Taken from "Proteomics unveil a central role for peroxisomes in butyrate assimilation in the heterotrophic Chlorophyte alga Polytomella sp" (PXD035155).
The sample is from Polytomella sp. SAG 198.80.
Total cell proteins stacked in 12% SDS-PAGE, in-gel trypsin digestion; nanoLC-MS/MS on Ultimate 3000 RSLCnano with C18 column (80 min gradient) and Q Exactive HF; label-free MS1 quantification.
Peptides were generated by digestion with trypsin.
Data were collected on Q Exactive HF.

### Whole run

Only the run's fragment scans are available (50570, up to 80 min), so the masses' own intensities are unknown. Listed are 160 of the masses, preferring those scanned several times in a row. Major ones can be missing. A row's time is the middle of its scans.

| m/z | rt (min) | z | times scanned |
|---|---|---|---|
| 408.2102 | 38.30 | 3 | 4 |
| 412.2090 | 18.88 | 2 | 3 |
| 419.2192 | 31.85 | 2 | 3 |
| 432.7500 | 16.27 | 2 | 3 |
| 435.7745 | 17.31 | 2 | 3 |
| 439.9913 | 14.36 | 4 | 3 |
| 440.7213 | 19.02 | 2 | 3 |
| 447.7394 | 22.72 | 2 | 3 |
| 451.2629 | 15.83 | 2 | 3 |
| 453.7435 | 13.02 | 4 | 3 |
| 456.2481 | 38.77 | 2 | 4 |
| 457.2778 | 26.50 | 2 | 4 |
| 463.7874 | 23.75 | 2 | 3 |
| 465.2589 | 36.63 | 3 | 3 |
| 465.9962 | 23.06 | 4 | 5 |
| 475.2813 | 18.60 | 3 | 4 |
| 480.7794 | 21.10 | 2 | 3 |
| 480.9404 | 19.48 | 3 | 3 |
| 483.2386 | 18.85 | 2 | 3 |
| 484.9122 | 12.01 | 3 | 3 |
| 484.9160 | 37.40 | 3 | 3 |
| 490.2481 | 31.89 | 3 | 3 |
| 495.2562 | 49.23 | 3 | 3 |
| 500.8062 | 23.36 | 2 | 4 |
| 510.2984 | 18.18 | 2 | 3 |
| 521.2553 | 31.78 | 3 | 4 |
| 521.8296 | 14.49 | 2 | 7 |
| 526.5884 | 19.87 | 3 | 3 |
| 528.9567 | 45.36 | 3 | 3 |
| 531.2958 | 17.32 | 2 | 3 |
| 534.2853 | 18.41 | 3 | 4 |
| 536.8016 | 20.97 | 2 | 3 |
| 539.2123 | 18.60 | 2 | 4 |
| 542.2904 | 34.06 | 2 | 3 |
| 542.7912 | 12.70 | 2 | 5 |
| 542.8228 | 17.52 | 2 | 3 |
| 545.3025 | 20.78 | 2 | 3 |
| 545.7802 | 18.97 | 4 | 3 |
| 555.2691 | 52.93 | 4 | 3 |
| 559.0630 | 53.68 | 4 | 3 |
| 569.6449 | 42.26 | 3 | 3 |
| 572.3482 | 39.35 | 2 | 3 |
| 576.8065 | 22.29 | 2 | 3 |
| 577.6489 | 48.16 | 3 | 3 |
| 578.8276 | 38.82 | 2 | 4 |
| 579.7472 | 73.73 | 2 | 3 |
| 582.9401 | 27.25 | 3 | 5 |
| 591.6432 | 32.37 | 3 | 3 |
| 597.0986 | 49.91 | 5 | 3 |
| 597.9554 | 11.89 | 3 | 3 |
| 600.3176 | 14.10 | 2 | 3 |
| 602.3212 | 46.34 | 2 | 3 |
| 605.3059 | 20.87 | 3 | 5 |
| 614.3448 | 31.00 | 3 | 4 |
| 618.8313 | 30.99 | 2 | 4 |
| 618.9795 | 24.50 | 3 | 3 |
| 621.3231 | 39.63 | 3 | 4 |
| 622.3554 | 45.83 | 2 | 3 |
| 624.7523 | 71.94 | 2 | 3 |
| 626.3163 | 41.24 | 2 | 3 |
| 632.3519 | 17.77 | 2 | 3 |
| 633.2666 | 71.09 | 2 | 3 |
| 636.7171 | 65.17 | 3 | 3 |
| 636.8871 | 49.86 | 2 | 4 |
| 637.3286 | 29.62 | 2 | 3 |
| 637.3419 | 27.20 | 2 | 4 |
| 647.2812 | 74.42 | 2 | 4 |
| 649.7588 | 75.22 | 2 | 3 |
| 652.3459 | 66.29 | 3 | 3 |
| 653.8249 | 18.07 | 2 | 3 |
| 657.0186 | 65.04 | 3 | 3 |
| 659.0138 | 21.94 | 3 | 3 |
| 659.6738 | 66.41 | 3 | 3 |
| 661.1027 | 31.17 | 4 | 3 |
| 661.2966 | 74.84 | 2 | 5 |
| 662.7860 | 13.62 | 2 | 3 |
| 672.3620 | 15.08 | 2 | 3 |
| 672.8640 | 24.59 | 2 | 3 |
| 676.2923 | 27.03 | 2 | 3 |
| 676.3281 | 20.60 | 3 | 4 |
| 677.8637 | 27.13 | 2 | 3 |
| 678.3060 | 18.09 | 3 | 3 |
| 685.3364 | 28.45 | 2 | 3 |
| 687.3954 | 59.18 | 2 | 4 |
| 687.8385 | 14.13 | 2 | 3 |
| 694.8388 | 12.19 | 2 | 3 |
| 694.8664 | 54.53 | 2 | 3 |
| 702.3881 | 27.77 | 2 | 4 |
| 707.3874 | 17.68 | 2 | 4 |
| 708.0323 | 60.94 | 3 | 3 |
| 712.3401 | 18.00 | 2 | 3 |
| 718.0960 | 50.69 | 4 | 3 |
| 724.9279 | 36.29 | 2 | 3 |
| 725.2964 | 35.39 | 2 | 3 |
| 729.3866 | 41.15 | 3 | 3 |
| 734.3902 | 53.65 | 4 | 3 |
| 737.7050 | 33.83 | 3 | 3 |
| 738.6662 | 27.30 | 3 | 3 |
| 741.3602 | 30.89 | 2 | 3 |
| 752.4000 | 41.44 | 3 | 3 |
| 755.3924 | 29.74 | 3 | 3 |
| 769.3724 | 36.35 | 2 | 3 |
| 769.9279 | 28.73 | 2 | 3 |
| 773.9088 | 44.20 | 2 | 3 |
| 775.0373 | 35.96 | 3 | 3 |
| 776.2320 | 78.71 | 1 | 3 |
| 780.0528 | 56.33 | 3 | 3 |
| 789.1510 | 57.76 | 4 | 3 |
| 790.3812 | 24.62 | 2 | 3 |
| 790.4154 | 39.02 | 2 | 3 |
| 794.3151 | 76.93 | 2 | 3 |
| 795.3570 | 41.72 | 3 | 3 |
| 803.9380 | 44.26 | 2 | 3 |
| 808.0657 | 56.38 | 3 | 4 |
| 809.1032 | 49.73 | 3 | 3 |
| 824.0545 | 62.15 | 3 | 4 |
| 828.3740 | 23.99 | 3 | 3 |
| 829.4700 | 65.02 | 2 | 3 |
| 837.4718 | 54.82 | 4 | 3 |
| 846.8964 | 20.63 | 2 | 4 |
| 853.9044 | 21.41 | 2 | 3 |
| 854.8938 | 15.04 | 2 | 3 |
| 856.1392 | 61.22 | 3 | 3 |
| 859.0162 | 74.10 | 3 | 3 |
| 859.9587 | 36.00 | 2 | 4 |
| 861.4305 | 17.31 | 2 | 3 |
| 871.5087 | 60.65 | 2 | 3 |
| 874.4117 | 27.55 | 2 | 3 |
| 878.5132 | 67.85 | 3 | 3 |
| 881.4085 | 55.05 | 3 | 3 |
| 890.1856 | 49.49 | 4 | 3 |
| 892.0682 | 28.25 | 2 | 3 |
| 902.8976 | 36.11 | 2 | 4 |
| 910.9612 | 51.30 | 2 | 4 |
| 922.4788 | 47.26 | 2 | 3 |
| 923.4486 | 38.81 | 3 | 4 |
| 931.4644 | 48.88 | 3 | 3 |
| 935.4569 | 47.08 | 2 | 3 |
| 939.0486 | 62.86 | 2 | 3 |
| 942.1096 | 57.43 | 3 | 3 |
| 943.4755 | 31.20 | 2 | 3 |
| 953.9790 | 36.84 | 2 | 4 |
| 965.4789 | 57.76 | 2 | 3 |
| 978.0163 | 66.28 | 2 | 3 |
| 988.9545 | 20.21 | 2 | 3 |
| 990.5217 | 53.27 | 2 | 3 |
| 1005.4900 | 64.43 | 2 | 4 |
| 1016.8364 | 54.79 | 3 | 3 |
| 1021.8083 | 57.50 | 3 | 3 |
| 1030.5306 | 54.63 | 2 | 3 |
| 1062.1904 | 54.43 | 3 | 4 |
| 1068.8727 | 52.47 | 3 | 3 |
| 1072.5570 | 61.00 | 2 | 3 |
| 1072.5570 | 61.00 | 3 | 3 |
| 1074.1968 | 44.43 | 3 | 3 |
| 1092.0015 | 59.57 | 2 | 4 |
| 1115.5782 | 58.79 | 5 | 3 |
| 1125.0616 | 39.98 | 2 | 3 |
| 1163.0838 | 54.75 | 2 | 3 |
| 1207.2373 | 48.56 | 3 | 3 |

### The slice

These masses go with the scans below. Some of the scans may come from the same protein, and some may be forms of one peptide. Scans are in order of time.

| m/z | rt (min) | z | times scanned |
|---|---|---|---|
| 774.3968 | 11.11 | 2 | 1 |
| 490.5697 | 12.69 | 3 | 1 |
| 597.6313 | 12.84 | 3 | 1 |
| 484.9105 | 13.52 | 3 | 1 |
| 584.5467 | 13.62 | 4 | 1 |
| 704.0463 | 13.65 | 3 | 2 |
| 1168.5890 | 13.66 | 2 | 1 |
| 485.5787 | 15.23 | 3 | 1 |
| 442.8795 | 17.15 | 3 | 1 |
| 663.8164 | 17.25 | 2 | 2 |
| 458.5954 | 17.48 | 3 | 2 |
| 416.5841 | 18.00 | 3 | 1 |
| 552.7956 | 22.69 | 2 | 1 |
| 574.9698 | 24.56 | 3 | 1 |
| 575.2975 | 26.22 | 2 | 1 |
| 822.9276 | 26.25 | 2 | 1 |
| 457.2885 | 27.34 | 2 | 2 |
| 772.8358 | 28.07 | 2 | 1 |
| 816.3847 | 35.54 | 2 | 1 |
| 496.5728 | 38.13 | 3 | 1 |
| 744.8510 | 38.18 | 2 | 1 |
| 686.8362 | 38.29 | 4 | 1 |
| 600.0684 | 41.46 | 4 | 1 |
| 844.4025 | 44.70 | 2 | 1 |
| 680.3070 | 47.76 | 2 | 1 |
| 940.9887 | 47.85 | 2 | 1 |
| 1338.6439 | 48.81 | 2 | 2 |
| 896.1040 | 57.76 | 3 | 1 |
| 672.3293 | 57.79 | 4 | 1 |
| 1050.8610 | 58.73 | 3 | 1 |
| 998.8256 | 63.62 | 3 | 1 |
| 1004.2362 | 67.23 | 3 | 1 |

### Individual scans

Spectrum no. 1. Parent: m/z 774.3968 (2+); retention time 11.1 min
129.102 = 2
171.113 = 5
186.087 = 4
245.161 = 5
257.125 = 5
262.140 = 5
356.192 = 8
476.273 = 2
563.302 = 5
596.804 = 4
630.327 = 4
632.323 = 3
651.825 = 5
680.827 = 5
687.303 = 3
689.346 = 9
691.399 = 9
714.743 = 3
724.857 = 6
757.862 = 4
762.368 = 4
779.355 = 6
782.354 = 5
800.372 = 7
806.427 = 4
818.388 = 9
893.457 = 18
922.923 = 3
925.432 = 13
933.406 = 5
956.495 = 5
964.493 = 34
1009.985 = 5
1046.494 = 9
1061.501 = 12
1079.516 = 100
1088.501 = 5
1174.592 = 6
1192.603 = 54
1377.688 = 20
ID: VAGQIDASDKSTIDK
Estimated confidence: very high
Other contenders: none found
From: Heat shock protein 70 (PPAR00522_LOCUS20718, A0A7S0YS78, Polytomella parva)
Interpreted peaks: 1079.516 (y10) | 1192.603 (y11) | 964.493 (y9) | 1377.688 (y13) | 893.457 (y8) | 1061.501 (y10-H2O) | 689.346 (y13++) | 691.399 (y6) | 356.192 (b4) | 1174.592 (y11-H2O) | 724.857 (y14++) | 563.302 (y5) | 651.825 (y12-H2O++) | 257.125 (internal-AGQ) | 680.827 (y13-NH3++) | 171.113 (b2) | 262.140 (y2) | 596.804 (y11++) | 806.427 (y7) | 186.087 (internal-GQ) | 129.102 (y1-H2O) | 476.273 (y4)

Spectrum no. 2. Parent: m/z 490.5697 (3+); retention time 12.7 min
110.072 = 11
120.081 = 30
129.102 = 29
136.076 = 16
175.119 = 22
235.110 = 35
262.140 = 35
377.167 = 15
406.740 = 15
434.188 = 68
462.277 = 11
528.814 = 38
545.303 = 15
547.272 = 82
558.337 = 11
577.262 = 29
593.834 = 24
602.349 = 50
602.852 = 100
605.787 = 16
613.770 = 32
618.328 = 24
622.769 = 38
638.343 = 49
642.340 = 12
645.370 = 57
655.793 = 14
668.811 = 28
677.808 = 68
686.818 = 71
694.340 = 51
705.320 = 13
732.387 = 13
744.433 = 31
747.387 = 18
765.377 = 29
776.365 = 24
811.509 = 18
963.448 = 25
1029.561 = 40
ID: M[+15.9949]KETAQAFIGN[+0.9840]DK
Estimated confidence: very high
Other contenders: none found
From: Heat shock protein 70 (PPAR00522_LOCUS20718, A0A7S0YS78, Polytomella parva)
Interpreted peaks: 547.272 (y5) | 434.188 (y4) | 694.340 (y6) | 262.140 (y2) | 120.081 (immonium F) | 129.102 (y1-H2O) | 765.377 (y7) | 577.262 (b5) | 776.365 (b7) | 377.167 (y3) | 705.320 (b6)

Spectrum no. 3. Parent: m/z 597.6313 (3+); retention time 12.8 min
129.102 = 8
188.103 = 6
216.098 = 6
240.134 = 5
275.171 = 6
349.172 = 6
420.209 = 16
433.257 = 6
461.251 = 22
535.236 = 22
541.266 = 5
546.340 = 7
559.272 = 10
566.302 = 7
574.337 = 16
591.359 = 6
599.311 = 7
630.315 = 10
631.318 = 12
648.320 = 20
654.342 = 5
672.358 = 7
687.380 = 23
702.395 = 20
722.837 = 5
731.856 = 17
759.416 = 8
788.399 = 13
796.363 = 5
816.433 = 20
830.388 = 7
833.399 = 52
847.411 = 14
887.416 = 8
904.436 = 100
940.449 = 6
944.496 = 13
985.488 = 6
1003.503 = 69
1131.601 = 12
ID: NTLSDEKVAGQIDASDK
Estimated confidence: very high
Other contenders: none found
From: Heat shock protein 70 (PPAR00522_LOCUS20718, A0A7S0YS78, Polytomella parva)
Interpreted peaks: 904.436 (y9) | 1003.503 (y10) | 833.399 (y8) | 535.236 (y5) | 648.320 (y6) | 731.856 (y14++) | 420.209 (y4) | 788.399 (y15++) | 1131.601 (y11) | 630.315 (y6-H2O) | 129.102 (y1-H2O) | 887.416 (y9-NH3) | 566.302 (y11++) | 349.172 (y3) | 985.488 (y10-H2O) | 188.103 (a2) | 216.098 (b2)

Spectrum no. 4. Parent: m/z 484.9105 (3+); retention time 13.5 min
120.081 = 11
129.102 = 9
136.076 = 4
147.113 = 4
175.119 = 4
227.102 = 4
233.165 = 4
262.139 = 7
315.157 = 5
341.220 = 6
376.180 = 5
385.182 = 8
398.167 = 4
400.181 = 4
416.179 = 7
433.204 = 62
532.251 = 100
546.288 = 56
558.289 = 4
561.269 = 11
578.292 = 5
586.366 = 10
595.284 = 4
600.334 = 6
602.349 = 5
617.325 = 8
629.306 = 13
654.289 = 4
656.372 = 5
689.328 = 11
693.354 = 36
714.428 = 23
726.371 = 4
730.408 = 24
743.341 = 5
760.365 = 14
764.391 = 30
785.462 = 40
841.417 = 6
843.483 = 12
ID: MKETAQAFIGNDK
Estimated confidence: very high
Other contenders: none found
From: Heat shock protein 70 (PPAR00522_LOCUS20718, A0A7S0YS78, Polytomella parva)
Interpreted peaks: 433.204 (y4) | 546.288 (y5) | 693.354 (y6) | 764.391 (y7) | 760.365 (b7) | 120.081 (immonium F) | 689.328 (b6) | 561.269 (b5) | 129.102 (y1-H2O) | 262.139 (y2) | 416.179 (y4-NH3) | 376.180 (y3) | 743.341 (b7-NH3) | 400.181 (internal-IGND) | 147.113 (y1)

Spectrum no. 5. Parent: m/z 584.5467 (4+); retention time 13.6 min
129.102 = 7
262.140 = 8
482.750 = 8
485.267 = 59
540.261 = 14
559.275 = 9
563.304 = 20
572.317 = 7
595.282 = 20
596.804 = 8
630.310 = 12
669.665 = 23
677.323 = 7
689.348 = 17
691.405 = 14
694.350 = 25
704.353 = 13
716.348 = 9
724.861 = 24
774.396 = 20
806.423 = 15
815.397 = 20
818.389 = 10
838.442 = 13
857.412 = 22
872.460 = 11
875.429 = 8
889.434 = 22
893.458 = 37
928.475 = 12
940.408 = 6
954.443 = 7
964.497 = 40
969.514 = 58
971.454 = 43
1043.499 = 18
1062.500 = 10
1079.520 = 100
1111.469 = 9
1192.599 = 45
Against scan 3, the neutral mass is about 544.29 Da heavier. Moved by the same mass, divided by the ion's charge: scan 3's y3 to 893.458 (y8 here), y4 to 964.497 (y9 here), y5 to 1079.520 (y10 here), y6 to 1192.599 (y11 here), y11++ to 838.442 (y16++ here).
ID: NTLSDEKVAGQIDASDKSTIDK
Estimated confidence: very high
Other contenders: none found
From: Heat shock protein 70 (PPAR00522_LOCUS20718, A0A7S0YS78, Polytomella parva)
Interpreted peaks: 1079.520 (y10) | 1192.599 (y11) | 964.497 (y9) | 893.458 (y8) | 724.861 (y14++) | 669.665 (y19+++) | 774.396 (y15++) | 563.304 (y5) | 689.348 (y13++) | 806.423 (y7) | 540.261 (y10++) | 691.405 (y6) | 838.442 (y16++) | 1062.500 (y10-NH3) | 716.348 (y14-NH3++) | 596.804 (y11++) | 482.750 (y9++) | 262.140 (y2) | 129.102 (y1-H2O) | 677.323 (b13-H2O++)

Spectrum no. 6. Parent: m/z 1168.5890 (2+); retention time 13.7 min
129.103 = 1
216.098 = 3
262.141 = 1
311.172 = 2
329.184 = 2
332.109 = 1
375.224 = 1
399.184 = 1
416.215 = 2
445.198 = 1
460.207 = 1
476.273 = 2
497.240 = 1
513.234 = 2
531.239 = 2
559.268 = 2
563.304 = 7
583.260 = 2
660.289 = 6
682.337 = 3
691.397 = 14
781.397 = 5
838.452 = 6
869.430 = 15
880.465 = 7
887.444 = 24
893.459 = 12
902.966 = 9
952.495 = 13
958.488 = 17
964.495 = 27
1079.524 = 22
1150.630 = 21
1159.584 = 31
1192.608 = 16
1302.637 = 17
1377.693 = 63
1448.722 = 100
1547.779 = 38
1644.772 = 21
ID: NTLSDEKVAGQIDASDKSTIDK via the M+1 peak
Estimated confidence: very high
Other contenders: none found
From: Heat shock protein 70 (PPAR00522_LOCUS20718, A0A7S0YS78, Polytomella parva)
Interpreted peaks: 1448.722 (y14) | 1377.693 (y13) | 1547.779 (y15) | 1159.584 (precursor-NH3++) | 964.495 (y9) | 887.444 (b8) | 1079.524 (y10) | 1644.772 (b16) | 958.488 (b9) | 1302.637 (y12-H2O) | 1192.608 (y11) | 869.430 (b8-H2O) | 691.397 (y6) | 893.459 (y8) | 902.966 (y17++) | 563.304 (y5) | 660.289 (b6) | 838.452 (y16++) | 216.098 (b2) | 531.239 (b5) | 476.273 (y4) | 513.234 (b5-H2O) | 416.215 (b4) | 329.184 (b3) | 311.172 (b3-H2O) | 460.207 (internal-SDEK) | 399.184 (b4-NH3) | 332.109 (internal-SDE) | 129.103 (y1-H2O) | 375.224 (y3) | 262.141 (y2)

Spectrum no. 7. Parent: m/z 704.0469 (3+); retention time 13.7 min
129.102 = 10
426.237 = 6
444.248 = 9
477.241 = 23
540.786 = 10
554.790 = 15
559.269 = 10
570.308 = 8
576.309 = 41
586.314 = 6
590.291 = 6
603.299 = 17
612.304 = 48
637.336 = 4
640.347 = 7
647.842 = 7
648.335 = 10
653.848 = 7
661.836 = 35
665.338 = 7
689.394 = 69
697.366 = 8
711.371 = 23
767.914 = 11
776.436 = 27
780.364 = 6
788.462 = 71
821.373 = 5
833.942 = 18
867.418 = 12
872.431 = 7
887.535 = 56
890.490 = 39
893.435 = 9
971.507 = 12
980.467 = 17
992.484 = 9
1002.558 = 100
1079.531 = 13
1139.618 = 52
ID: DSKLDKGQVHDVVLVGGSTR
Estimated confidence: very high
Other contenders: none found
From: Heat shock protein 70 (PPAR00522_LOCUS20718, A0A7S0YS78, Polytomella parva)
Interpreted peaks: 1002.558 (y10) | 788.462 (y8) | 689.394 (y7) | 887.535 (y9) | 1139.618 (y11) | 612.304 (b11++) | 576.309 (y6) | 890.490 (y17++) | 661.836 (b12++) | 776.436 (y15++) | 477.241 (y5) | 711.371 (b13++) | 833.942 (y16++) | 603.299 (b11-H2O++) | 554.790 (b10++) | 971.507 (b9) | 767.914 (b14++) | 559.269 (b5) | 444.248 (b4) | 570.308 (y11++) | 426.237 (b4-H2O)

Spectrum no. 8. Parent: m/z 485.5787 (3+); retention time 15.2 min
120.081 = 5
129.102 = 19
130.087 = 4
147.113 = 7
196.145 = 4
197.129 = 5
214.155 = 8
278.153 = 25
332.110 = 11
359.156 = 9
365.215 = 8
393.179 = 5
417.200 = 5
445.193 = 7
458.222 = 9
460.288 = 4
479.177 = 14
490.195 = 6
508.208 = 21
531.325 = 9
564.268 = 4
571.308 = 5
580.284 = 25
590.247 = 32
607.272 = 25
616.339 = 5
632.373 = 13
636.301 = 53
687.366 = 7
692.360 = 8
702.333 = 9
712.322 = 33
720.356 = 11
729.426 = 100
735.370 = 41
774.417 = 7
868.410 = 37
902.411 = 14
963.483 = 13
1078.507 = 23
ID: KFTDDIVKDDMK
Estimated confidence: very high
Other contenders: none found
From: Heat shock protein 70 (PPAR00522_LOCUS20718, A0A7S0YS78, Polytomella parva)
Interpreted peaks: 636.301 (y5) | 735.370 (y6) | 590.247 (b5-NH3) | 607.272 (b5) | 278.153 (y2) | 580.284 (b10-H2O++) | 1078.507 (y9) | 508.208 (y4) | 129.102 (y1-H2O) | 479.177 (internal-FTDD) | 963.483 (y8) | 332.110 (internal-TDD) | 720.356 (b6) | 359.156 (internal-KDD) | 458.222 (internal-VKDD) | 692.360 (a6) | 147.113 (y1) | 445.193 (internal-TDDI) | 490.195 (y4-H2O) | 393.179 (y3) | 120.081 (immonium F) | 130.087 (y1-NH3)

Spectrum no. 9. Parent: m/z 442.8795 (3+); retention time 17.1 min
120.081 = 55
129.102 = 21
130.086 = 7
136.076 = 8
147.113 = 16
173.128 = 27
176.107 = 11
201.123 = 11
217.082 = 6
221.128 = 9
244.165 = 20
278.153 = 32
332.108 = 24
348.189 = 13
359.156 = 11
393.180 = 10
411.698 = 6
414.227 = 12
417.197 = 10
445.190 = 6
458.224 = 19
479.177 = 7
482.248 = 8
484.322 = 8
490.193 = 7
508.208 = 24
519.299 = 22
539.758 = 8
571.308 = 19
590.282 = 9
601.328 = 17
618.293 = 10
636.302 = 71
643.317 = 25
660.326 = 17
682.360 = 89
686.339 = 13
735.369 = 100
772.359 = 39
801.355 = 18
Compared with scan 8, this peptide measures about 128.10 Da lighter. The peaks in common include that scan's y1, y2, y3, y4, y5 and y6. Shifted by that mass: that scan's b5 to 479.177 (b4 here).
ID: FTDDIVKDDMK
Estimated confidence: very high
Other contenders: none found
From: Heat shock protein 70 (PPAR00522_LOCUS20718, A0A7S0YS78, Polytomella parva)
Interpreted peaks: 735.369 (y6) | 636.302 (y5) | 120.081 (immonium F) | 278.153 (y2) | 332.108 (internal-TDD) | 508.208 (y4) | 129.102 (y1-H2O) | 458.224 (internal-VKDD) | 147.113 (y1) | 359.156 (internal-KDD) | 393.180 (y3) | 618.293 (y5-H2O) | 221.128 (a2) | 590.282 (y10++) | 482.248 (y8++) | 539.758 (y9++) | 490.193 (y4-H2O) | 479.177 (b4) | 130.086 (y1-NH3) | 217.082 (internal-TD) | 445.190 (internal-TDDI)

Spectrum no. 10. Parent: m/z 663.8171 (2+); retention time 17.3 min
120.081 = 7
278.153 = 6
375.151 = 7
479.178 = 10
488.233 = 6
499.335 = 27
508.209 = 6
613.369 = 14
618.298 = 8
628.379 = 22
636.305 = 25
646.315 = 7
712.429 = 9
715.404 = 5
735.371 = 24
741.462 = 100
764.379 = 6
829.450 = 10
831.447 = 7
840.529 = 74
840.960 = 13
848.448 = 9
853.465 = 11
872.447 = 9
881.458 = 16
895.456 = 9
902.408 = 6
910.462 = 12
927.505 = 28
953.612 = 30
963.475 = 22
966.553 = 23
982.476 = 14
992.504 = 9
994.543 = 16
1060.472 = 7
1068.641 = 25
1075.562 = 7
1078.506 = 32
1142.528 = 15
The same neutral mass as scan 9, in a different charge state and at about the same time. Shared peaks include that scan's b4, y2, y4, y5 and y6.
ID: FTDDIVKDDMK
Estimated confidence: very high
Other contenders: none found
From: Heat shock protein 70 (PPAR00522_LOCUS20718, A0A7S0YS78, Polytomella parva)
Interpreted peaks: 1078.506 (y9) | 636.305 (y5) | 735.371 (y6) | 963.475 (y8) | 479.178 (b4) | 848.448 (y7) | 618.298 (y5-H2O) | 120.081 (immonium F) | 278.153 (y2) | 508.209 (y4)

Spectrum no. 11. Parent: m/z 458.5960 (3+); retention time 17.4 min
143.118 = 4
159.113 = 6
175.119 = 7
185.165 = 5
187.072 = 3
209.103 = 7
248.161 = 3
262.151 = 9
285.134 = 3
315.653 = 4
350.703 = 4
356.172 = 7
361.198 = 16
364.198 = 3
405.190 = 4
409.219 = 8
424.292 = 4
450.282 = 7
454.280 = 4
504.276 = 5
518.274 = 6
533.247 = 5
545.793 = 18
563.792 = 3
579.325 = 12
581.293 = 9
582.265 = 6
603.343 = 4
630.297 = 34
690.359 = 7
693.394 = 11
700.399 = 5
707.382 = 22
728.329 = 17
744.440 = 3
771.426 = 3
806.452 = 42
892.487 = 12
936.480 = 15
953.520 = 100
ID: LVAHFVQEFKR
Estimated confidence: very high
Other contenders: none found
From: Heat shock protein 70 (PPAR00522_LOCUS20718, A0A7S0YS78, Polytomella parva)
Interpreted peaks: 953.520 (y7) | 806.452 (y6) | 707.382 (y5) | 545.793 (y8++) | 579.325 (y4) | 690.359 (y5-NH3) | 175.119 (y1) | 209.103 (internal-AH) | 450.282 (y3) | 356.172 (internal-AHF) | 185.165 (a2) | 285.134 (internal-HF) | 364.198 (y8+++)

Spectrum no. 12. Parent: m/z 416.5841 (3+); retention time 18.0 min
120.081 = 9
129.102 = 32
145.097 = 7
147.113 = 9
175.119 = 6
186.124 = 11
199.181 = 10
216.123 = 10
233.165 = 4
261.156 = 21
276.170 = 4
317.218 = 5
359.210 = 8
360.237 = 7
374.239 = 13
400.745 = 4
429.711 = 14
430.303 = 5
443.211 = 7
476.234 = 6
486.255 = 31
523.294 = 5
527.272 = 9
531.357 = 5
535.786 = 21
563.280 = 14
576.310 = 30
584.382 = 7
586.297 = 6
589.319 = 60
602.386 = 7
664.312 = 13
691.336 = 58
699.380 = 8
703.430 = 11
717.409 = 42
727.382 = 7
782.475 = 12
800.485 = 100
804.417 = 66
ID: TAFKPTATIGIK
Estimated confidence: very high
Other contenders: none found
From: Chorismate synthase (PPAR00522_LOCUS17488, A0A7S0VEP0, Polytomella parva)
Interpreted peaks: 800.485 (y8) | 129.102 (y1-H2O) | 486.255 (b10-NH3++) | 782.475 (y8-H2O) | 703.430 (y7) | 120.081 (immonium F) | 147.113 (y1) | 699.380 (b7-H2O) | 584.382 (y6-H2O) | 602.386 (y6) | 145.097 (a2) | 317.218 (y3) | 531.357 (y5) | 430.303 (y4) | 400.745 (y8++)

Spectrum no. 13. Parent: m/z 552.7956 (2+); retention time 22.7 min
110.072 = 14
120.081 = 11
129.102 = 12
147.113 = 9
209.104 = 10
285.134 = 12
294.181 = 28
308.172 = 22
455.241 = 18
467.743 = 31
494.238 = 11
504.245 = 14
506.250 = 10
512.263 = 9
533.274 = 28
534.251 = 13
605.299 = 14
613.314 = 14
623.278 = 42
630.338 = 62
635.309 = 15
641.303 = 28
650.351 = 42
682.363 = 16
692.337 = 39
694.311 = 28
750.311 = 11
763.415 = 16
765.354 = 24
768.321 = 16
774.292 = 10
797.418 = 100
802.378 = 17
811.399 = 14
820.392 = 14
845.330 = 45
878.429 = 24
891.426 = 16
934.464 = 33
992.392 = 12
ID: VAHFVQEFK
Estimated confidence: very high
Other contenders: none found
From: Heat shock protein 70 (PPAR00522_LOCUS20718, A0A7S0YS78, Polytomella parva)
Interpreted peaks: 797.418 (y6) | 650.351 (y5) | 467.743 (y7++) | 294.181 (y2) | 533.274 (y4-H2O) | 308.172 (b3) | 455.241 (b4) | 682.363 (b6) | 504.245 (internal-FVQE) | 110.072 (immonium H) | 534.251 (y4-NH3) | 285.134 (internal-HF) | 129.102 (y1-H2O) | 120.081 (immonium F) | 209.104 (internal-AH) | 147.113 (y1) | 512.263 (internal-HFVQ)

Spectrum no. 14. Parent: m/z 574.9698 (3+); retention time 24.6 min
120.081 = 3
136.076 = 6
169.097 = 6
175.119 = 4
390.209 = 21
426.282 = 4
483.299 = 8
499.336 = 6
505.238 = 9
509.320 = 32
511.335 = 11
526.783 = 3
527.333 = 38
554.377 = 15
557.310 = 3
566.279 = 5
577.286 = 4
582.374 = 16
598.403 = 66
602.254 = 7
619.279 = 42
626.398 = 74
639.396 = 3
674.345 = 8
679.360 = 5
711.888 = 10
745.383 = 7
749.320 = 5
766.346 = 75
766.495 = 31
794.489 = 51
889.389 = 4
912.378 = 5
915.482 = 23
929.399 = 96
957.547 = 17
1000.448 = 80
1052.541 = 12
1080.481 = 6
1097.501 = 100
ID: RAVVTVPAYFNDSQR
Estimated confidence: very high
Other contenders: none found
From: Heat shock protein 70 (PPAR00522_LOCUS20718, A0A7S0YS78, Polytomella parva)
Interpreted peaks: 1097.501 (y9) | 1000.448 (y8) | 766.346 (y6) | 626.398 (b6) | 598.403 (a6) | 794.489 (b8) | 619.279 (y5) | 527.333 (b5) | 509.320 (b5-H2O) | 766.495 (a8) | 390.209 (y3) | 957.547 (b9) | 505.238 (y4) | 602.254 (y5-NH3) | 136.076 (immonium Y) | 499.336 (a5) | 169.097 (internal-PA) | 1080.481 (y9-NH3) | 912.378 (y7-NH3) | 749.320 (y6-NH3) | 175.119 (y1) | 426.282 (b4) | 120.081 (immonium F)

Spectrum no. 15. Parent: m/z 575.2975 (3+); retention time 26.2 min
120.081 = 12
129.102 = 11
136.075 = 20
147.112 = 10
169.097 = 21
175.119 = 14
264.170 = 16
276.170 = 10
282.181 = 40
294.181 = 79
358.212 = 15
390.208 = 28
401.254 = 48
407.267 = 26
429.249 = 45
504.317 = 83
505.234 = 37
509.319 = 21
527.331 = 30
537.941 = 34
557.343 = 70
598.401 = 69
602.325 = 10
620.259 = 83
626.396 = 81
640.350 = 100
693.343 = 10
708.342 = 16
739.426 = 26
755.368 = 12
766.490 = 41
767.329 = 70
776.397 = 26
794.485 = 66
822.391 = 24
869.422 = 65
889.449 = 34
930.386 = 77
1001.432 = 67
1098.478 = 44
Relative to scan 14, the neutral mass is about 0.98 Da heavier. Recurring here: scan 14's b5, b6, b8, y1, y3 and y4. Moved by the same mass: that scan's y5 to 620.259, y6 to 767.329, y8 to 1001.432, y9 to 1098.478.
ID: RAVVTVPAYFN[+0.9840]DSQR
Estimated confidence: very high
Other contenders: none found
From: Heat shock protein 70 (PPAR00522_LOCUS20718, A0A7S0YS78, Polytomella parva)
Interpreted peaks: 620.259 (y5) | 626.396 (b6) | 930.386 (y7) | 767.329 (y6) | 598.401 (a6) | 1001.432 (y8) | 794.485 (b8) | 1098.478 (y9) | 766.490 (a8) | 505.234 (y4) | 527.331 (b5) | 390.208 (y3) | 169.097 (internal-PA) | 509.319 (b5-H2O) | 136.075 (immonium Y) | 264.170 (b5++) | 175.119 (y1) | 120.081 (immonium F)

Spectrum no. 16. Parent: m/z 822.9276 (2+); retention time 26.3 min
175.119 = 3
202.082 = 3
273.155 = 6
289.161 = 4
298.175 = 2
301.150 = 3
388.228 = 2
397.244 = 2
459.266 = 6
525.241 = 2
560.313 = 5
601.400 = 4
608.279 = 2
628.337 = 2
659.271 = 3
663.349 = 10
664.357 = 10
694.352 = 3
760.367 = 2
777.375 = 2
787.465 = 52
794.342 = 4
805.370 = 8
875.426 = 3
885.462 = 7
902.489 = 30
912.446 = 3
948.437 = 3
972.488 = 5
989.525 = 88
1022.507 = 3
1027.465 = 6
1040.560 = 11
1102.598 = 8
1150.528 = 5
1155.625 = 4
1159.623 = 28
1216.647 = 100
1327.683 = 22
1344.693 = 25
ID: SGGVQGGISN[+0.9840]GETIVLR
Estimated confidence: very high
Other contenders: none found
From: Chorismate synthase (PPAR00522_LOCUS17488, A0A7S0VEP0, Polytomella parva)
Interpreted peaks: 1216.647 (y12) | 989.525 (y9) | 787.465 (y7) | 902.489 (y8) | 1159.623 (y11) | 1344.693 (y13) | 1327.683 (y13-NH3) | 1102.598 (y10) | 885.462 (y8-NH3) | 273.155 (a4) | 972.488 (y9-NH3) | 601.400 (y5) | 202.082 (b3) | 301.150 (b4) | 175.119 (y1) | 525.241 (b7-H2O)

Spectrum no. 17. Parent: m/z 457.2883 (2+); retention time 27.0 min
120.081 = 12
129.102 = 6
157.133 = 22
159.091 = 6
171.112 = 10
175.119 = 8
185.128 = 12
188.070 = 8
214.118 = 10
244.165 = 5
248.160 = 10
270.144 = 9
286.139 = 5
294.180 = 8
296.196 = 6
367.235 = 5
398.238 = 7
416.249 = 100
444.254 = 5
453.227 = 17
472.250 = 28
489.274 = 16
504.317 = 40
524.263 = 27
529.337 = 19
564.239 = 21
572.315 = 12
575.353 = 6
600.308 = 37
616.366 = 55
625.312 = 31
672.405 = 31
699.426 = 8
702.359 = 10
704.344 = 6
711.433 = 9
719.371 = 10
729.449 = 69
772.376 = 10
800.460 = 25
ID: ALLSLPATK
Estimated confidence: very high
Other contenders: none found
From: Chorismate synthase (PPAR00522_LOCUS17488, A0A7S0VEP0, Polytomella parva)
Interpreted peaks: 416.249 (y4) | 729.449 (y7) | 616.366 (y6) | 157.133 (a2) | 529.337 (y5) | 185.128 (b2) | 248.160 (y2) | 711.433 (y7-H2O) | 270.144 (internal-PAT) | 398.238 (y4-H2O) | 129.102 (y1-H2O) | 367.235 (b4-H2O)
Looks chimeric with: IGAPAPLFK (2+), giving 171.112 (b2) | 294.180 (y2) | 504.317 (y4) | 575.353 (y5) | 672.405 (y6) | 800.460 (y8)

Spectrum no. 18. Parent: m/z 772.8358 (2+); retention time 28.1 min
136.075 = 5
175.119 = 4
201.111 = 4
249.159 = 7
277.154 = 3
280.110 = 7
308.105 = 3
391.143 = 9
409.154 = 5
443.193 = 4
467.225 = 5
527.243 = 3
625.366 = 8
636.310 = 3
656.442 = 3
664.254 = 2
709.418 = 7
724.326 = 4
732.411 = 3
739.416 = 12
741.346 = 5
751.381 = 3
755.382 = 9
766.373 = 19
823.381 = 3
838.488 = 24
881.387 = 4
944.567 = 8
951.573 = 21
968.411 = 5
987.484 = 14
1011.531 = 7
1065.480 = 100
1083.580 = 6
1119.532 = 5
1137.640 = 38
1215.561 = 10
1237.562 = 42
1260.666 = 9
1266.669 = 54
ID: C[+57.0215]FTAPSDALDEYR
Estimated confidence: very high
Other contenders: none found
From: W2 domain-containing protein (PPAR00522_LOCUS9870, A0A7S0UWL7, Polytomella parva)
Interpreted peaks: 1065.480 (y9) | 1237.562 (y11) | 766.373 (y6) | 391.143 (b3-H2O) | 280.110 (a2) | 409.154 (b3) | 136.075 (immonium Y) | 467.225 (y3) | 881.387 (y7) | 175.119 (y1) | 308.105 (b2)

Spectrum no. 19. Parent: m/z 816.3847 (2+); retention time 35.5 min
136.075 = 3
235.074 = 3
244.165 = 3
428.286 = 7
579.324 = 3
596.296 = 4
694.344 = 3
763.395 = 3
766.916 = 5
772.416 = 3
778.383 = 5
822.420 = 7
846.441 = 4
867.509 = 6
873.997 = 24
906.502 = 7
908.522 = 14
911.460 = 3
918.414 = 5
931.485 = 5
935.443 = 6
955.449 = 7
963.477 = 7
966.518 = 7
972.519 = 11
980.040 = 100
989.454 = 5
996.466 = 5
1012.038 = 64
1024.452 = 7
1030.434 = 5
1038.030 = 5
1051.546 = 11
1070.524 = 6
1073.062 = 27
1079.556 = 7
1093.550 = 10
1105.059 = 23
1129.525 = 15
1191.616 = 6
ID: no reliable match

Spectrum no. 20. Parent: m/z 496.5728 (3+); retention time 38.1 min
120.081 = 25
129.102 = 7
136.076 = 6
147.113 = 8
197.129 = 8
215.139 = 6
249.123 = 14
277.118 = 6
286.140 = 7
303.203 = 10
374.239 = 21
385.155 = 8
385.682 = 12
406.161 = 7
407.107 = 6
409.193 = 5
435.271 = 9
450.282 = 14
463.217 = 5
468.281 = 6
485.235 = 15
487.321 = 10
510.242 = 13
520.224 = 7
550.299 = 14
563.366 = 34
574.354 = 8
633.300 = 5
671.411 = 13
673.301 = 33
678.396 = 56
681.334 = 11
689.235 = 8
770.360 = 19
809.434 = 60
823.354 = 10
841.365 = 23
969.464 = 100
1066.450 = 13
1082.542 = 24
ID: FEELC[+57.0215]MDLFRK
Estimated confidence: very high
Other contenders: none found
From: Heat shock protein 70 (PPAR00522_LOCUS20718, A0A7S0YS78, Polytomella parva)
Interpreted peaks: 969.464 (y7) | 809.434 (y6) | 678.396 (y5) | 563.366 (y4) | 120.081 (immonium F) | 1082.542 (y8) | 485.235 (y7++) | 249.123 (a2) | 450.282 (y3) | 147.113 (y1) | 129.102 (y1-H2O) | 406.161 (b3) | 407.107 (internal-C[+57.0215]MD) | 277.118 (b2)

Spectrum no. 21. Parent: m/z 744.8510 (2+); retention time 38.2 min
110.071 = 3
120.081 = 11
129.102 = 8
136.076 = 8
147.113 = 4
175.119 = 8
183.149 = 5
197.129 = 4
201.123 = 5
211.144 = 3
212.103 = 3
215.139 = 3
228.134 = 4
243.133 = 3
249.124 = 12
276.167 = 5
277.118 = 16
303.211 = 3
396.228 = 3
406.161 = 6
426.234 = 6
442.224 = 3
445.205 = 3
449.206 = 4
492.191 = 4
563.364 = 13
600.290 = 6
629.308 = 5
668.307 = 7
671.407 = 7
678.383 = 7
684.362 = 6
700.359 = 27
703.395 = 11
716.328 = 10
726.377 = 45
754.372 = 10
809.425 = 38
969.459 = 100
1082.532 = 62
ID: FEELC[+57.0215]MDLFRK via the M+1 peak
Estimated confidence: very high
Other contenders: none found
From: Heat shock protein 70 (PPAR00522_LOCUS20718, A0A7S0YS78, Polytomella parva)
Interpreted peaks: 969.459 (y7) | 1082.532 (y8) | 809.425 (y6) | 277.118 (b2) | 563.364 (y4) | 249.124 (a2) | 120.081 (immonium F) | 129.102 (y1-H2O) | 678.383 (y5) | 406.161 (b3) | 147.113 (y1) | 215.139 (internal-EL-CO) | 243.133 (internal-EL) | 303.211 (y2)

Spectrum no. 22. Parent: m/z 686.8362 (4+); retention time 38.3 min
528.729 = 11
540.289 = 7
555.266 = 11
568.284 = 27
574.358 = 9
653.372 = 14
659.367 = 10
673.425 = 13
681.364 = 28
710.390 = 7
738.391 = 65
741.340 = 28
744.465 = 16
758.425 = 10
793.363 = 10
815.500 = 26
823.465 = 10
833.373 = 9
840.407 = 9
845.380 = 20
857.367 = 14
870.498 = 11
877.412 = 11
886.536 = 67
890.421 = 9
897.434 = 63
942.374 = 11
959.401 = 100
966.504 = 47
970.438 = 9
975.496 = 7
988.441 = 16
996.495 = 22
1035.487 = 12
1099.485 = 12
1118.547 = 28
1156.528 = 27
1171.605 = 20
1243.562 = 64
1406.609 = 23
ID: GRDAPAIGIDLGTTYSC[+57.0215]VGVWQHDR
Estimated confidence: very high
Other contenders: none found
From: Heat shock protein 70 (PPAR00522_LOCUS20718, A0A7S0YS78, Polytomella parva)
Interpreted peaks: 738.391 (b8) | 1243.562 (y10) | 897.434 (y7) | 966.504 (b10) | 681.364 (b7) | 741.340 (y5) | 1156.528 (y9) | 568.284 (b6) | 1406.609 (y11) | 996.495 (y8) | 653.372 (a7) | 555.266 (y4) | 833.373 (y14++) | 840.407 (y6) | 540.289 (b11++) | 710.390 (a8)

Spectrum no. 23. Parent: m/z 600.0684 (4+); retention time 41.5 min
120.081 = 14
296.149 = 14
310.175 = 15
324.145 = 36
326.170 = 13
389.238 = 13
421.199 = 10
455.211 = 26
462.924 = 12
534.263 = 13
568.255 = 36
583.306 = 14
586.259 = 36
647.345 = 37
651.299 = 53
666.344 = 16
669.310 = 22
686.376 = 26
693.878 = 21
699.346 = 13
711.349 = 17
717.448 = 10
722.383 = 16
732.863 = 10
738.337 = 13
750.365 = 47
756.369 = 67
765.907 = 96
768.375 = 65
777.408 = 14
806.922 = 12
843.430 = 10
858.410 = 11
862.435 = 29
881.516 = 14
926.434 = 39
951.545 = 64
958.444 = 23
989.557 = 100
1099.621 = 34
ID: HWPFTVVSGPGDKPLIQVEYK
Estimated confidence: very high
Other contenders: none found
From: Heat shock protein 70 (PPAR00522_LOCUS20718, A0A7S0YS78, Polytomella parva)
Interpreted peaks: 989.557 (y8) | 765.907 (y14++) | 768.375 (b6) | 651.299 (b5-H2O) | 750.365 (b6-H2O) | 568.255 (b4) | 324.145 (b2) | 669.310 (b5) | 693.878 (y12++) | 722.383 (y13++) | 666.344 (y5) | 310.175 (y2) | 296.149 (a2) | 120.081 (immonium F) | 462.924 (y12+++) | 806.922 (y15-NH3++) | 421.199 (b3)

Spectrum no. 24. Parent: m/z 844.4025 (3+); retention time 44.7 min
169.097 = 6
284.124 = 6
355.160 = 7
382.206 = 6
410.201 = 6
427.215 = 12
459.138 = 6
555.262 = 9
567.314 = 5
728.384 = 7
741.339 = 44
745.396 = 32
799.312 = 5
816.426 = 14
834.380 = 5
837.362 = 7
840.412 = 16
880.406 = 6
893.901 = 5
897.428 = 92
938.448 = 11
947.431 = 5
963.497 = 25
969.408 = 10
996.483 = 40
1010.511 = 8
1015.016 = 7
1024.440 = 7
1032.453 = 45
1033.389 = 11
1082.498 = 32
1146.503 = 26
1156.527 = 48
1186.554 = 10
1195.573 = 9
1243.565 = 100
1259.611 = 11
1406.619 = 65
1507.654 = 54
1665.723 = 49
Compared with scan 22, this peptide measures about 213.13 Da lighter. Shared peaks include scan 22's y4, y5, y6, y7, y8, y9, y10 and y11. Moved by the same mass: that scan's b6 to 355.160 (b4 here).
ID: DAPAIGIDLGTTYSC[+57.0215]VGVWQHDR
Estimated confidence: very high
Other contenders: none found
From: Heat shock protein 70 (PPAR00522_LOCUS20718, A0A7S0YS78, Polytomella parva)
Interpreted peaks: 1243.565 (y10) | 897.428 (y7) | 1406.619 (y11) | 1507.654 (y12) | 1665.723 (y14) | 1156.527 (y9) | 741.339 (y5) | 996.483 (y8) | 840.412 (y6) | 555.262 (y4) | 355.160 (b4) | 284.124 (b3) | 880.406 (y7-NH3) | 169.097 (internal-AP) | 567.314 (internal-PAIGID) | 947.431 (y16++)

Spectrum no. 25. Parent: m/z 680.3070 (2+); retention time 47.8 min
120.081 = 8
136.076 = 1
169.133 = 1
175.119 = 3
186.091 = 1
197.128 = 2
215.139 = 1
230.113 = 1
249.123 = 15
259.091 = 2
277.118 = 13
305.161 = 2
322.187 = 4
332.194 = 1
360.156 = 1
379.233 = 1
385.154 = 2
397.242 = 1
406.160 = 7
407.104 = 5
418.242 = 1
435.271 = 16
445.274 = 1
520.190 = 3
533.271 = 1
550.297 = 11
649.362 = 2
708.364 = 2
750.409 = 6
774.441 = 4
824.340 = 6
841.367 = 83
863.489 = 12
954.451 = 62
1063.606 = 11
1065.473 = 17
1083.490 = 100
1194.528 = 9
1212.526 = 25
Against scan 20, the neutral mass is about 128.10 Da lighter. Recurring here: that scan's b2 and b3. Shifted by that mass: that scan's y3 to 322.187 (y2 here), y4 to 435.271 (y3 here), y5 to 550.297 (y4 here), y7 to 841.367 (y6 here), y8 to 954.451 (y7 here).
ID: FEELC[+57.0215]MDLFR
Estimated confidence: very high
Other contenders: none found
From: Heat shock protein 70 (PPAR00522_LOCUS20718, A0A7S0YS78, Polytomella parva)
Interpreted peaks: 1083.490 (y8) | 841.367 (y6) | 954.451 (y7) | 1212.526 (y9) | 1065.473 (y8-H2O) | 435.271 (y3) | 249.123 (a2) | 277.118 (b2) | 550.297 (y4) | 1194.528 (y9-H2O) | 120.081 (immonium F) | 406.160 (b3) | 824.340 (y6-NH3) | 407.104 (internal-C[+57.0215]MD) | 322.187 (y2) | 175.119 (y1) | 520.190 (internal-LC[+57.0215]MD) | 305.161 (y2-NH3) | 259.091 (internal-EE) | 418.242 (y3-NH3) | 360.156 (internal-MDL) | 533.271 (y4-NH3)
Looks chimeric with: VPVTVITGFLGAGK (2+), giving 197.128 (b2) | 332.194 (y4) | 397.242 (b4) | 445.274 (y5) | 649.362 (y7) | 750.409 (y8) | 1063.606 (y11)

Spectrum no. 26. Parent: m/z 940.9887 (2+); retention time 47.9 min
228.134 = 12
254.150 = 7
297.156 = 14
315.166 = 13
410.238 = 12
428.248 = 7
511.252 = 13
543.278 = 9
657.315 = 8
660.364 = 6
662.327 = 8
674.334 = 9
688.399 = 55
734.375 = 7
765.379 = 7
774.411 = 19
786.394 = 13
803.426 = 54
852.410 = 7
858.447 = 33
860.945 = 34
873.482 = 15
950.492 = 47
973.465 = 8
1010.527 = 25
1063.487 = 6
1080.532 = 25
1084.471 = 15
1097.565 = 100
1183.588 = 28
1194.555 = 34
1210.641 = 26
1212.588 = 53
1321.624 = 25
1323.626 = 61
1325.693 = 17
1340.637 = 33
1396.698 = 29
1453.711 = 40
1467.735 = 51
ID: VQSLLQDFFN[+0.9840]GKELNK
Estimated confidence: high
Other contenders: none found
From: Heat shock protein 70 (PPAR00522_LOCUS20718, A0A7S0YS78, Polytomella parva)
Interpreted peaks: 1097.565 (y9) | 1323.626 (y11-NH3) | 688.399 (y6) | 803.426 (y7) | 1212.588 (y10) | 950.492 (y8) | 1340.637 (y11) | 1080.532 (y9-NH3) | 297.156 (b3-H2O) | 786.394 (y7-NH3) | 315.166 (b3) | 410.238 (b4-H2O) | 228.134 (b2) | 428.248 (b4)

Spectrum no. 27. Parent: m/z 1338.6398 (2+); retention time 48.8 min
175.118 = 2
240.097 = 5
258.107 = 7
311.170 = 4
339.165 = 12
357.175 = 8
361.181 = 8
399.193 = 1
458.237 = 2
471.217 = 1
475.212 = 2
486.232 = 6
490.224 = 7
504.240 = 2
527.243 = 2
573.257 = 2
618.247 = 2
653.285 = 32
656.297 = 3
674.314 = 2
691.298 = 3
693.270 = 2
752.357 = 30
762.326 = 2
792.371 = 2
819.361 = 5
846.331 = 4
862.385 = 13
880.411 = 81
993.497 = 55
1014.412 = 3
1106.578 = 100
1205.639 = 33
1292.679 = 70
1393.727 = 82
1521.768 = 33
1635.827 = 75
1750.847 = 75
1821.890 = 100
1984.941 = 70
ID: EQVFSTYADNQTSVLIQVYEGER
Estimated confidence: very high
Other contenders: none found
From: Heat shock protein 70 (PPAR00522_LOCUS20718, A0A7S0YS78, Polytomella parva)
Interpreted peaks: 1106.578 (y9) | 1821.890 (y16) | 1393.727 (y12) | 880.411 (y7) | 1750.847 (y15) | 1635.827 (y14) | 1984.941 (y17) | 1292.679 (y11) | 993.497 (y8) | 1521.768 (y13) | 1205.639 (y10) | 653.285 (y5) | 752.357 (y6) | 339.165 (b3-H2O) | 361.181 (y3) | 357.175 (b3) | 490.224 (y4) | 258.107 (b2) | 486.232 (b4-H2O) | 240.097 (b2-H2O) | 674.314 (b6-H2O) | 175.118 (y1) | 504.240 (b4) | 573.257 (b5-H2O)

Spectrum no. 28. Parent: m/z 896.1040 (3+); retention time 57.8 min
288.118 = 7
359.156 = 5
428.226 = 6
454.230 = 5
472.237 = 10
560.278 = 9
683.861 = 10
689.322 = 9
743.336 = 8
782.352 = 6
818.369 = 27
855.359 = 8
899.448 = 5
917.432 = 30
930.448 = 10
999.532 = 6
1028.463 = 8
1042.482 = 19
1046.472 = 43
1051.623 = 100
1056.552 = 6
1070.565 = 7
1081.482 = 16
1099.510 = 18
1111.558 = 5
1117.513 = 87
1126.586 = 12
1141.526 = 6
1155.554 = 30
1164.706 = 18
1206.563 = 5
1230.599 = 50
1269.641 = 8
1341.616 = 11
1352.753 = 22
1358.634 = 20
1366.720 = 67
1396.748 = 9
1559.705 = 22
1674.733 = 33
ID: ALTDAIQWLDSNQLAEVEEFEHK
Estimated confidence: very high
Other contenders: none found
From: Heat shock protein 70 (PPAR00522_LOCUS20718, A0A7S0YS78, Polytomella parva)
Interpreted peaks: 1117.513 (y9) | 1230.599 (y10) | 1046.472 (y8) | 1674.733 (y14) | 917.432 (y7) | 818.369 (y6) | 1559.705 (y13) | 1358.634 (y11) | 1042.482 (y17-H2O++) | 1099.510 (y9-H2O) | 1341.616 (y11-NH3) | 472.237 (b5) | 689.322 (y5) | 560.278 (y4) | 1028.463 (y8-H2O) | 288.118 (internal-TDA) | 428.226 (internal-IQW) | 454.230 (b5-H2O) | 899.448 (b8)

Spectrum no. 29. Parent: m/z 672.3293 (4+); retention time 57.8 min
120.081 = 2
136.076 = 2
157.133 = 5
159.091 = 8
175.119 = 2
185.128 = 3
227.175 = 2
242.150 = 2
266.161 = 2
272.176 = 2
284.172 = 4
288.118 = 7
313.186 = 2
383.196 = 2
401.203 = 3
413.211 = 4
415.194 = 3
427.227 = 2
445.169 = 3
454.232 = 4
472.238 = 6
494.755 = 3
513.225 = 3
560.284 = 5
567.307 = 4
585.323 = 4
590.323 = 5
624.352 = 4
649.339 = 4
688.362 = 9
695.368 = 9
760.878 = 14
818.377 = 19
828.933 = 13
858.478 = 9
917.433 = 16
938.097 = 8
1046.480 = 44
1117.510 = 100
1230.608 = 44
Same neutral mass as scan 28, at another charge and at about the same time. Shared peaks include scan 28's b5, y4, y6, y7, y8, y9 and y10.
ID: ALTDAIQWLDSNQLAEVEEFEHK
Estimated confidence: very high
Other contenders: none found
From: Heat shock protein 70 (PPAR00522_LOCUS20718, A0A7S0YS78, Polytomella parva)
Interpreted peaks: 1117.510 (y9) | 1046.480 (y8) | 1230.608 (y10) | 818.377 (y6) | 917.433 (y7) | 695.368 (b7-H2O) | 159.091 (immonium W) | 288.118 (internal-TDA) | 472.238 (b5) | 560.284 (y4) | 157.133 (a2) | 454.232 (b5-H2O) | 284.172 (y2) | 585.323 (b6) | 567.307 (b6-H2O) | 413.211 (y3) | 401.203 (b4) | 445.169 (internal-DSNQ) | 185.128 (b2) | 383.196 (b4-H2O) | 266.161 (y2-H2O) | 120.081 (immonium F) | 427.227 (internal-NQLA) | 242.150 (internal-IQ) | 313.186 (internal-AIQ)

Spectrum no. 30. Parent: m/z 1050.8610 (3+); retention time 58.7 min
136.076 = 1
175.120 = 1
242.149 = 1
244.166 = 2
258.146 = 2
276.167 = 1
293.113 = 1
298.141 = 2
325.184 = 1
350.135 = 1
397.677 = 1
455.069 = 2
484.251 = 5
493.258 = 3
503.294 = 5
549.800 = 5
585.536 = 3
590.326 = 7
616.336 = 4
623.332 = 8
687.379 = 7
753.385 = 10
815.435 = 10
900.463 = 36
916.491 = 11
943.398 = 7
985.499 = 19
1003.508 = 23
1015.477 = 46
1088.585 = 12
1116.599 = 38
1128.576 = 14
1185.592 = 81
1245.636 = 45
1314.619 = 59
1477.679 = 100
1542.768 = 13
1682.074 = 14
ID: RTLSSAAQTSIELDSLYEGIDFYSNITR
Estimated confidence: very high
Other contenders: none found
From: Heat shock protein 70 (PPAR00522_LOCUS20718, A0A7S0YS78, Polytomella parva)
Interpreted peaks: 1477.679 (y12) | 1185.592 (y10) | 1314.619 (y11) | 1015.477 (y8) | 1245.636 (b12) | 1116.599 (b11) | 900.463 (y7) | 1003.508 (b10) | 985.499 (b10-H2O) | 1128.576 (y9) | 1542.768 (b15-H2O) | 916.491 (b9) | 753.385 (y6) | 815.435 (b8) | 623.332 (b12++) | 590.326 (y5) | 687.379 (b7) | 503.294 (y4) | 549.800 (b11-H2O++) | 616.336 (b6) | 493.258 (b10-H2O++) | 276.167 (y2) | 175.120 (y1) | 350.135 (internal-YEG) | 293.113 (internal-YE) | 136.076 (immonium Y)

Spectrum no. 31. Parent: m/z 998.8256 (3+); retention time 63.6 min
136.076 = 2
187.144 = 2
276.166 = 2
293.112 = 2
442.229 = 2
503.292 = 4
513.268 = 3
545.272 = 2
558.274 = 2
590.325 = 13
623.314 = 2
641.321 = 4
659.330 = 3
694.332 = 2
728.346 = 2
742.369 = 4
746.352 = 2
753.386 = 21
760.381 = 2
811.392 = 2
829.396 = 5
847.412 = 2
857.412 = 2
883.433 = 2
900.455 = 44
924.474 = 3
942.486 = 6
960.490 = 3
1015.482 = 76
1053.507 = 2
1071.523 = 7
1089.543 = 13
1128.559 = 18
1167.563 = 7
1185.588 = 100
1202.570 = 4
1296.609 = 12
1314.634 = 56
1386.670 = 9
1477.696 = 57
Compared with scan 30, this peptide measures about 156.11 Da lighter. Shared peaks include scan 30's y5, y6, y7, y8, y9, y10, y11 and y12. Shifted by that mass: that scan's b8 to 659.330 (b7 here), b9 to 760.381 (b8 here), b10 to 847.412 (b9 here), b11 to 960.490 (b10 here), b12 to 1089.543 (b11 here).
ID: TLSSAAQTSIELDSLYEGIDFYSNITR
Estimated confidence: very high
Other contenders: none found
From: Heat shock protein 70 (PPAR00522_LOCUS20718, A0A7S0YS78, Polytomella parva)
Interpreted peaks: 1185.588 (y10) | 1015.482 (y8) | 1477.696 (y12) | 1314.634 (y11) | 900.455 (y7) | 753.386 (y6) | 1128.559 (y9) | 1089.543 (b11) | 590.325 (y5) | 1296.609 (y11-H2O) | 1386.670 (b14-H2O) | 1071.523 (b11-H2O) | 942.486 (b10-H2O) | 829.396 (b9-H2O) | 641.321 (b7-H2O) | 503.292 (y4) | 742.369 (b8-H2O) | 659.330 (b7) | 960.490 (b10) | 513.268 (b6-H2O) | 760.381 (b8) | 847.412 (b9) | 883.433 (y7-NH3) | 276.166 (y2) | 136.076 (immonium Y) | 187.144 (a2) | 442.229 (b5-H2O) | 293.112 (internal-YE)

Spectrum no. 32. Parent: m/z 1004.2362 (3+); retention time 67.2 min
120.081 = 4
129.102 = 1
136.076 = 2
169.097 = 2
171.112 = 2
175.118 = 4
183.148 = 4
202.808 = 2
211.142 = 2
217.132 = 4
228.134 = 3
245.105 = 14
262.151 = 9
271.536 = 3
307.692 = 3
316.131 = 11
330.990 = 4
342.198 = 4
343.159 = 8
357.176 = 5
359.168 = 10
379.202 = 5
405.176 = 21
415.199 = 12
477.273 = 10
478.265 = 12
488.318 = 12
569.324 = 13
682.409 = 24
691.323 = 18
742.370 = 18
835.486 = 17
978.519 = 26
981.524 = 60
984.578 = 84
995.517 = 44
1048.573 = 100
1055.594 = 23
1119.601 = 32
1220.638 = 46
ID: VQDLLLLDVAPLSLGIETAGGVM[+15.9949]TVLISR via the M+1 peak
Estimated confidence: high
Other contenders: none found
From: Heat shock protein 70 (PPAR00522_LOCUS20718, A0A7S0YS78, Polytomella parva)
Interpreted peaks: 1048.573 (y10) | 984.578 (y10-CH4SO) | 1119.601 (y11) | 682.409 (b6) | 405.176 (internal-GVM[+15.9949]T) | 835.486 (y7) | 569.324 (b5) | 488.318 (y4) | 262.151 (y2) | 343.159 (b3) | 357.176 (internal-QDL) | 342.198 (internal-DLL) | 175.118 (y1) | 228.134 (b2)

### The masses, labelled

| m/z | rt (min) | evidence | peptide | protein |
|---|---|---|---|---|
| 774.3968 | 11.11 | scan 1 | VAGQIDASDKSTIDK | Heat shock protein 70 (A0A7S0YS78) |
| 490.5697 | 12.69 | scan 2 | M[+15.9949]KETAQAFIGN[+0.9840]DK | Heat shock protein 70 (A0A7S0YS78) |
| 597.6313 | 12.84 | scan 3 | NTLSDEKVAGQIDASDK | Heat shock protein 70 (A0A7S0YS78) |
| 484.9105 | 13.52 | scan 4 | MKETAQAFIGNDK | Heat shock protein 70 (A0A7S0YS78) |
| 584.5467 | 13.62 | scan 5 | NTLSDEKVAGQIDASDKSTIDK | Heat shock protein 70 (A0A7S0YS78) |
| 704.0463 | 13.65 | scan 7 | DSKLDKGQVHDVVLVGGSTR | Heat shock protein 70 (A0A7S0YS78) |
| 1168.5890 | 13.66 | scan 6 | NTLSDEKVAGQIDASDKSTIDK via the M+1 peak | Heat shock protein 70 (A0A7S0YS78) |
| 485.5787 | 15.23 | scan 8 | KFTDDIVKDDMK | Heat shock protein 70 (A0A7S0YS78) |
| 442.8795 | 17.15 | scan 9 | FTDDIVKDDMK | Heat shock protein 70 (A0A7S0YS78) |
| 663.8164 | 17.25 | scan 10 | FTDDIVKDDMK | Heat shock protein 70 (A0A7S0YS78) |
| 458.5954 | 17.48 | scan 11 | LVAHFVQEFKR | Heat shock protein 70 (A0A7S0YS78) |
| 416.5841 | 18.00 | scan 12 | TAFKPTATIGIK | Chorismate synthase (A0A7S0VEP0) |
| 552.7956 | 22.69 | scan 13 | VAHFVQEFK | Heat shock protein 70 (A0A7S0YS78) |
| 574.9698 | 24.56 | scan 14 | RAVVTVPAYFNDSQR | Heat shock protein 70 (A0A7S0YS78) |
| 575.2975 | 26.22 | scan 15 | RAVVTVPAYFN[+0.9840]DSQR | Heat shock protein 70 (A0A7S0YS78) |
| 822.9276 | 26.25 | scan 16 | SGGVQGGISN[+0.9840]GETIVLR | Chorismate synthase (A0A7S0VEP0) |
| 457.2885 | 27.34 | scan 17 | ALLSLPATK | Chorismate synthase (A0A7S0VEP0) |
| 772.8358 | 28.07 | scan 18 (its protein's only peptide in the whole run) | C[+57.0215]FTAPSDALDEYR | W2 domain-containing protein (A0A7S0UWL7) (rests on one peptide) |
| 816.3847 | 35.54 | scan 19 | unknown | - |
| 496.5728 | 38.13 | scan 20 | FEELC[+57.0215]MDLFRK | Heat shock protein 70 (A0A7S0YS78) |
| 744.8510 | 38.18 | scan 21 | FEELC[+57.0215]MDLFRK via the M+1 peak | Heat shock protein 70 (A0A7S0YS78) |
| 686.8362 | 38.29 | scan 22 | GRDAPAIGIDLGTTYSC[+57.0215]VGVWQHDR | Heat shock protein 70 (A0A7S0YS78) |
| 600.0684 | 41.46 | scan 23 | HWPFTVVSGPGDKPLIQVEYK | Heat shock protein 70 (A0A7S0YS78) |
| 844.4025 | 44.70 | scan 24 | DAPAIGIDLGTTYSC[+57.0215]VGVWQHDR | Heat shock protein 70 (A0A7S0YS78) |
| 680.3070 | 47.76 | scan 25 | FEELC[+57.0215]MDLFR | Heat shock protein 70 (A0A7S0YS78) |
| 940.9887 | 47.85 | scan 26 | VQSLLQDFFN[+0.9840]GKELNK | Heat shock protein 70 (A0A7S0YS78) |
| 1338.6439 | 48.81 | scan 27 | EQVFSTYADNQTSVLIQVYEGER | Heat shock protein 70 (A0A7S0YS78) |
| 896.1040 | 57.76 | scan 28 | ALTDAIQWLDSNQLAEVEEFEHK | Heat shock protein 70 (A0A7S0YS78) |
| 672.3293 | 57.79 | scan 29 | ALTDAIQWLDSNQLAEVEEFEHK | Heat shock protein 70 (A0A7S0YS78) |
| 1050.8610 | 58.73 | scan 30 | RTLSSAAQTSIELDSLYEGIDFYSNITR | Heat shock protein 70 (A0A7S0YS78) |
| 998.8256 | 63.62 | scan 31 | TLSSAAQTSIELDSLYEGIDFYSNITR | Heat shock protein 70 (A0A7S0YS78) |
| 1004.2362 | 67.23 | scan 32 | VQDLLLLDVAPLSLGIETAGGVM[+15.9949]TVLISR via the M+1 peak | Heat shock protein 70 (A0A7S0YS78) |

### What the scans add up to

- Scans 1, 2, 3, 4, 5, 6, 7, 8, 9, 10, 11, 13, 14, 15, 20, 21, 22, 23, 24, 25, 26, 27, 28, 29, 30, 31 and 32: 21 peptides of Heat shock protein 70 (PPAR00522_LOCUS20718, A0A7S0YS78, Polytomella parva). These scans cover residues 2-26, 78-110, 129-141, 145-159, 243-253, 278-305, 308-318, 329-348, 352-367, 394-422, 431-453 and 557-601 of its 645 residues.
- Scans 12, 16 and 17: 3 peptides of Chorismate synthase (PPAR00522_LOCUS17488, A0A7S0VEP0, Polytomella parva). These scans cover residues 265-273 and 311-339 of its 401 residues.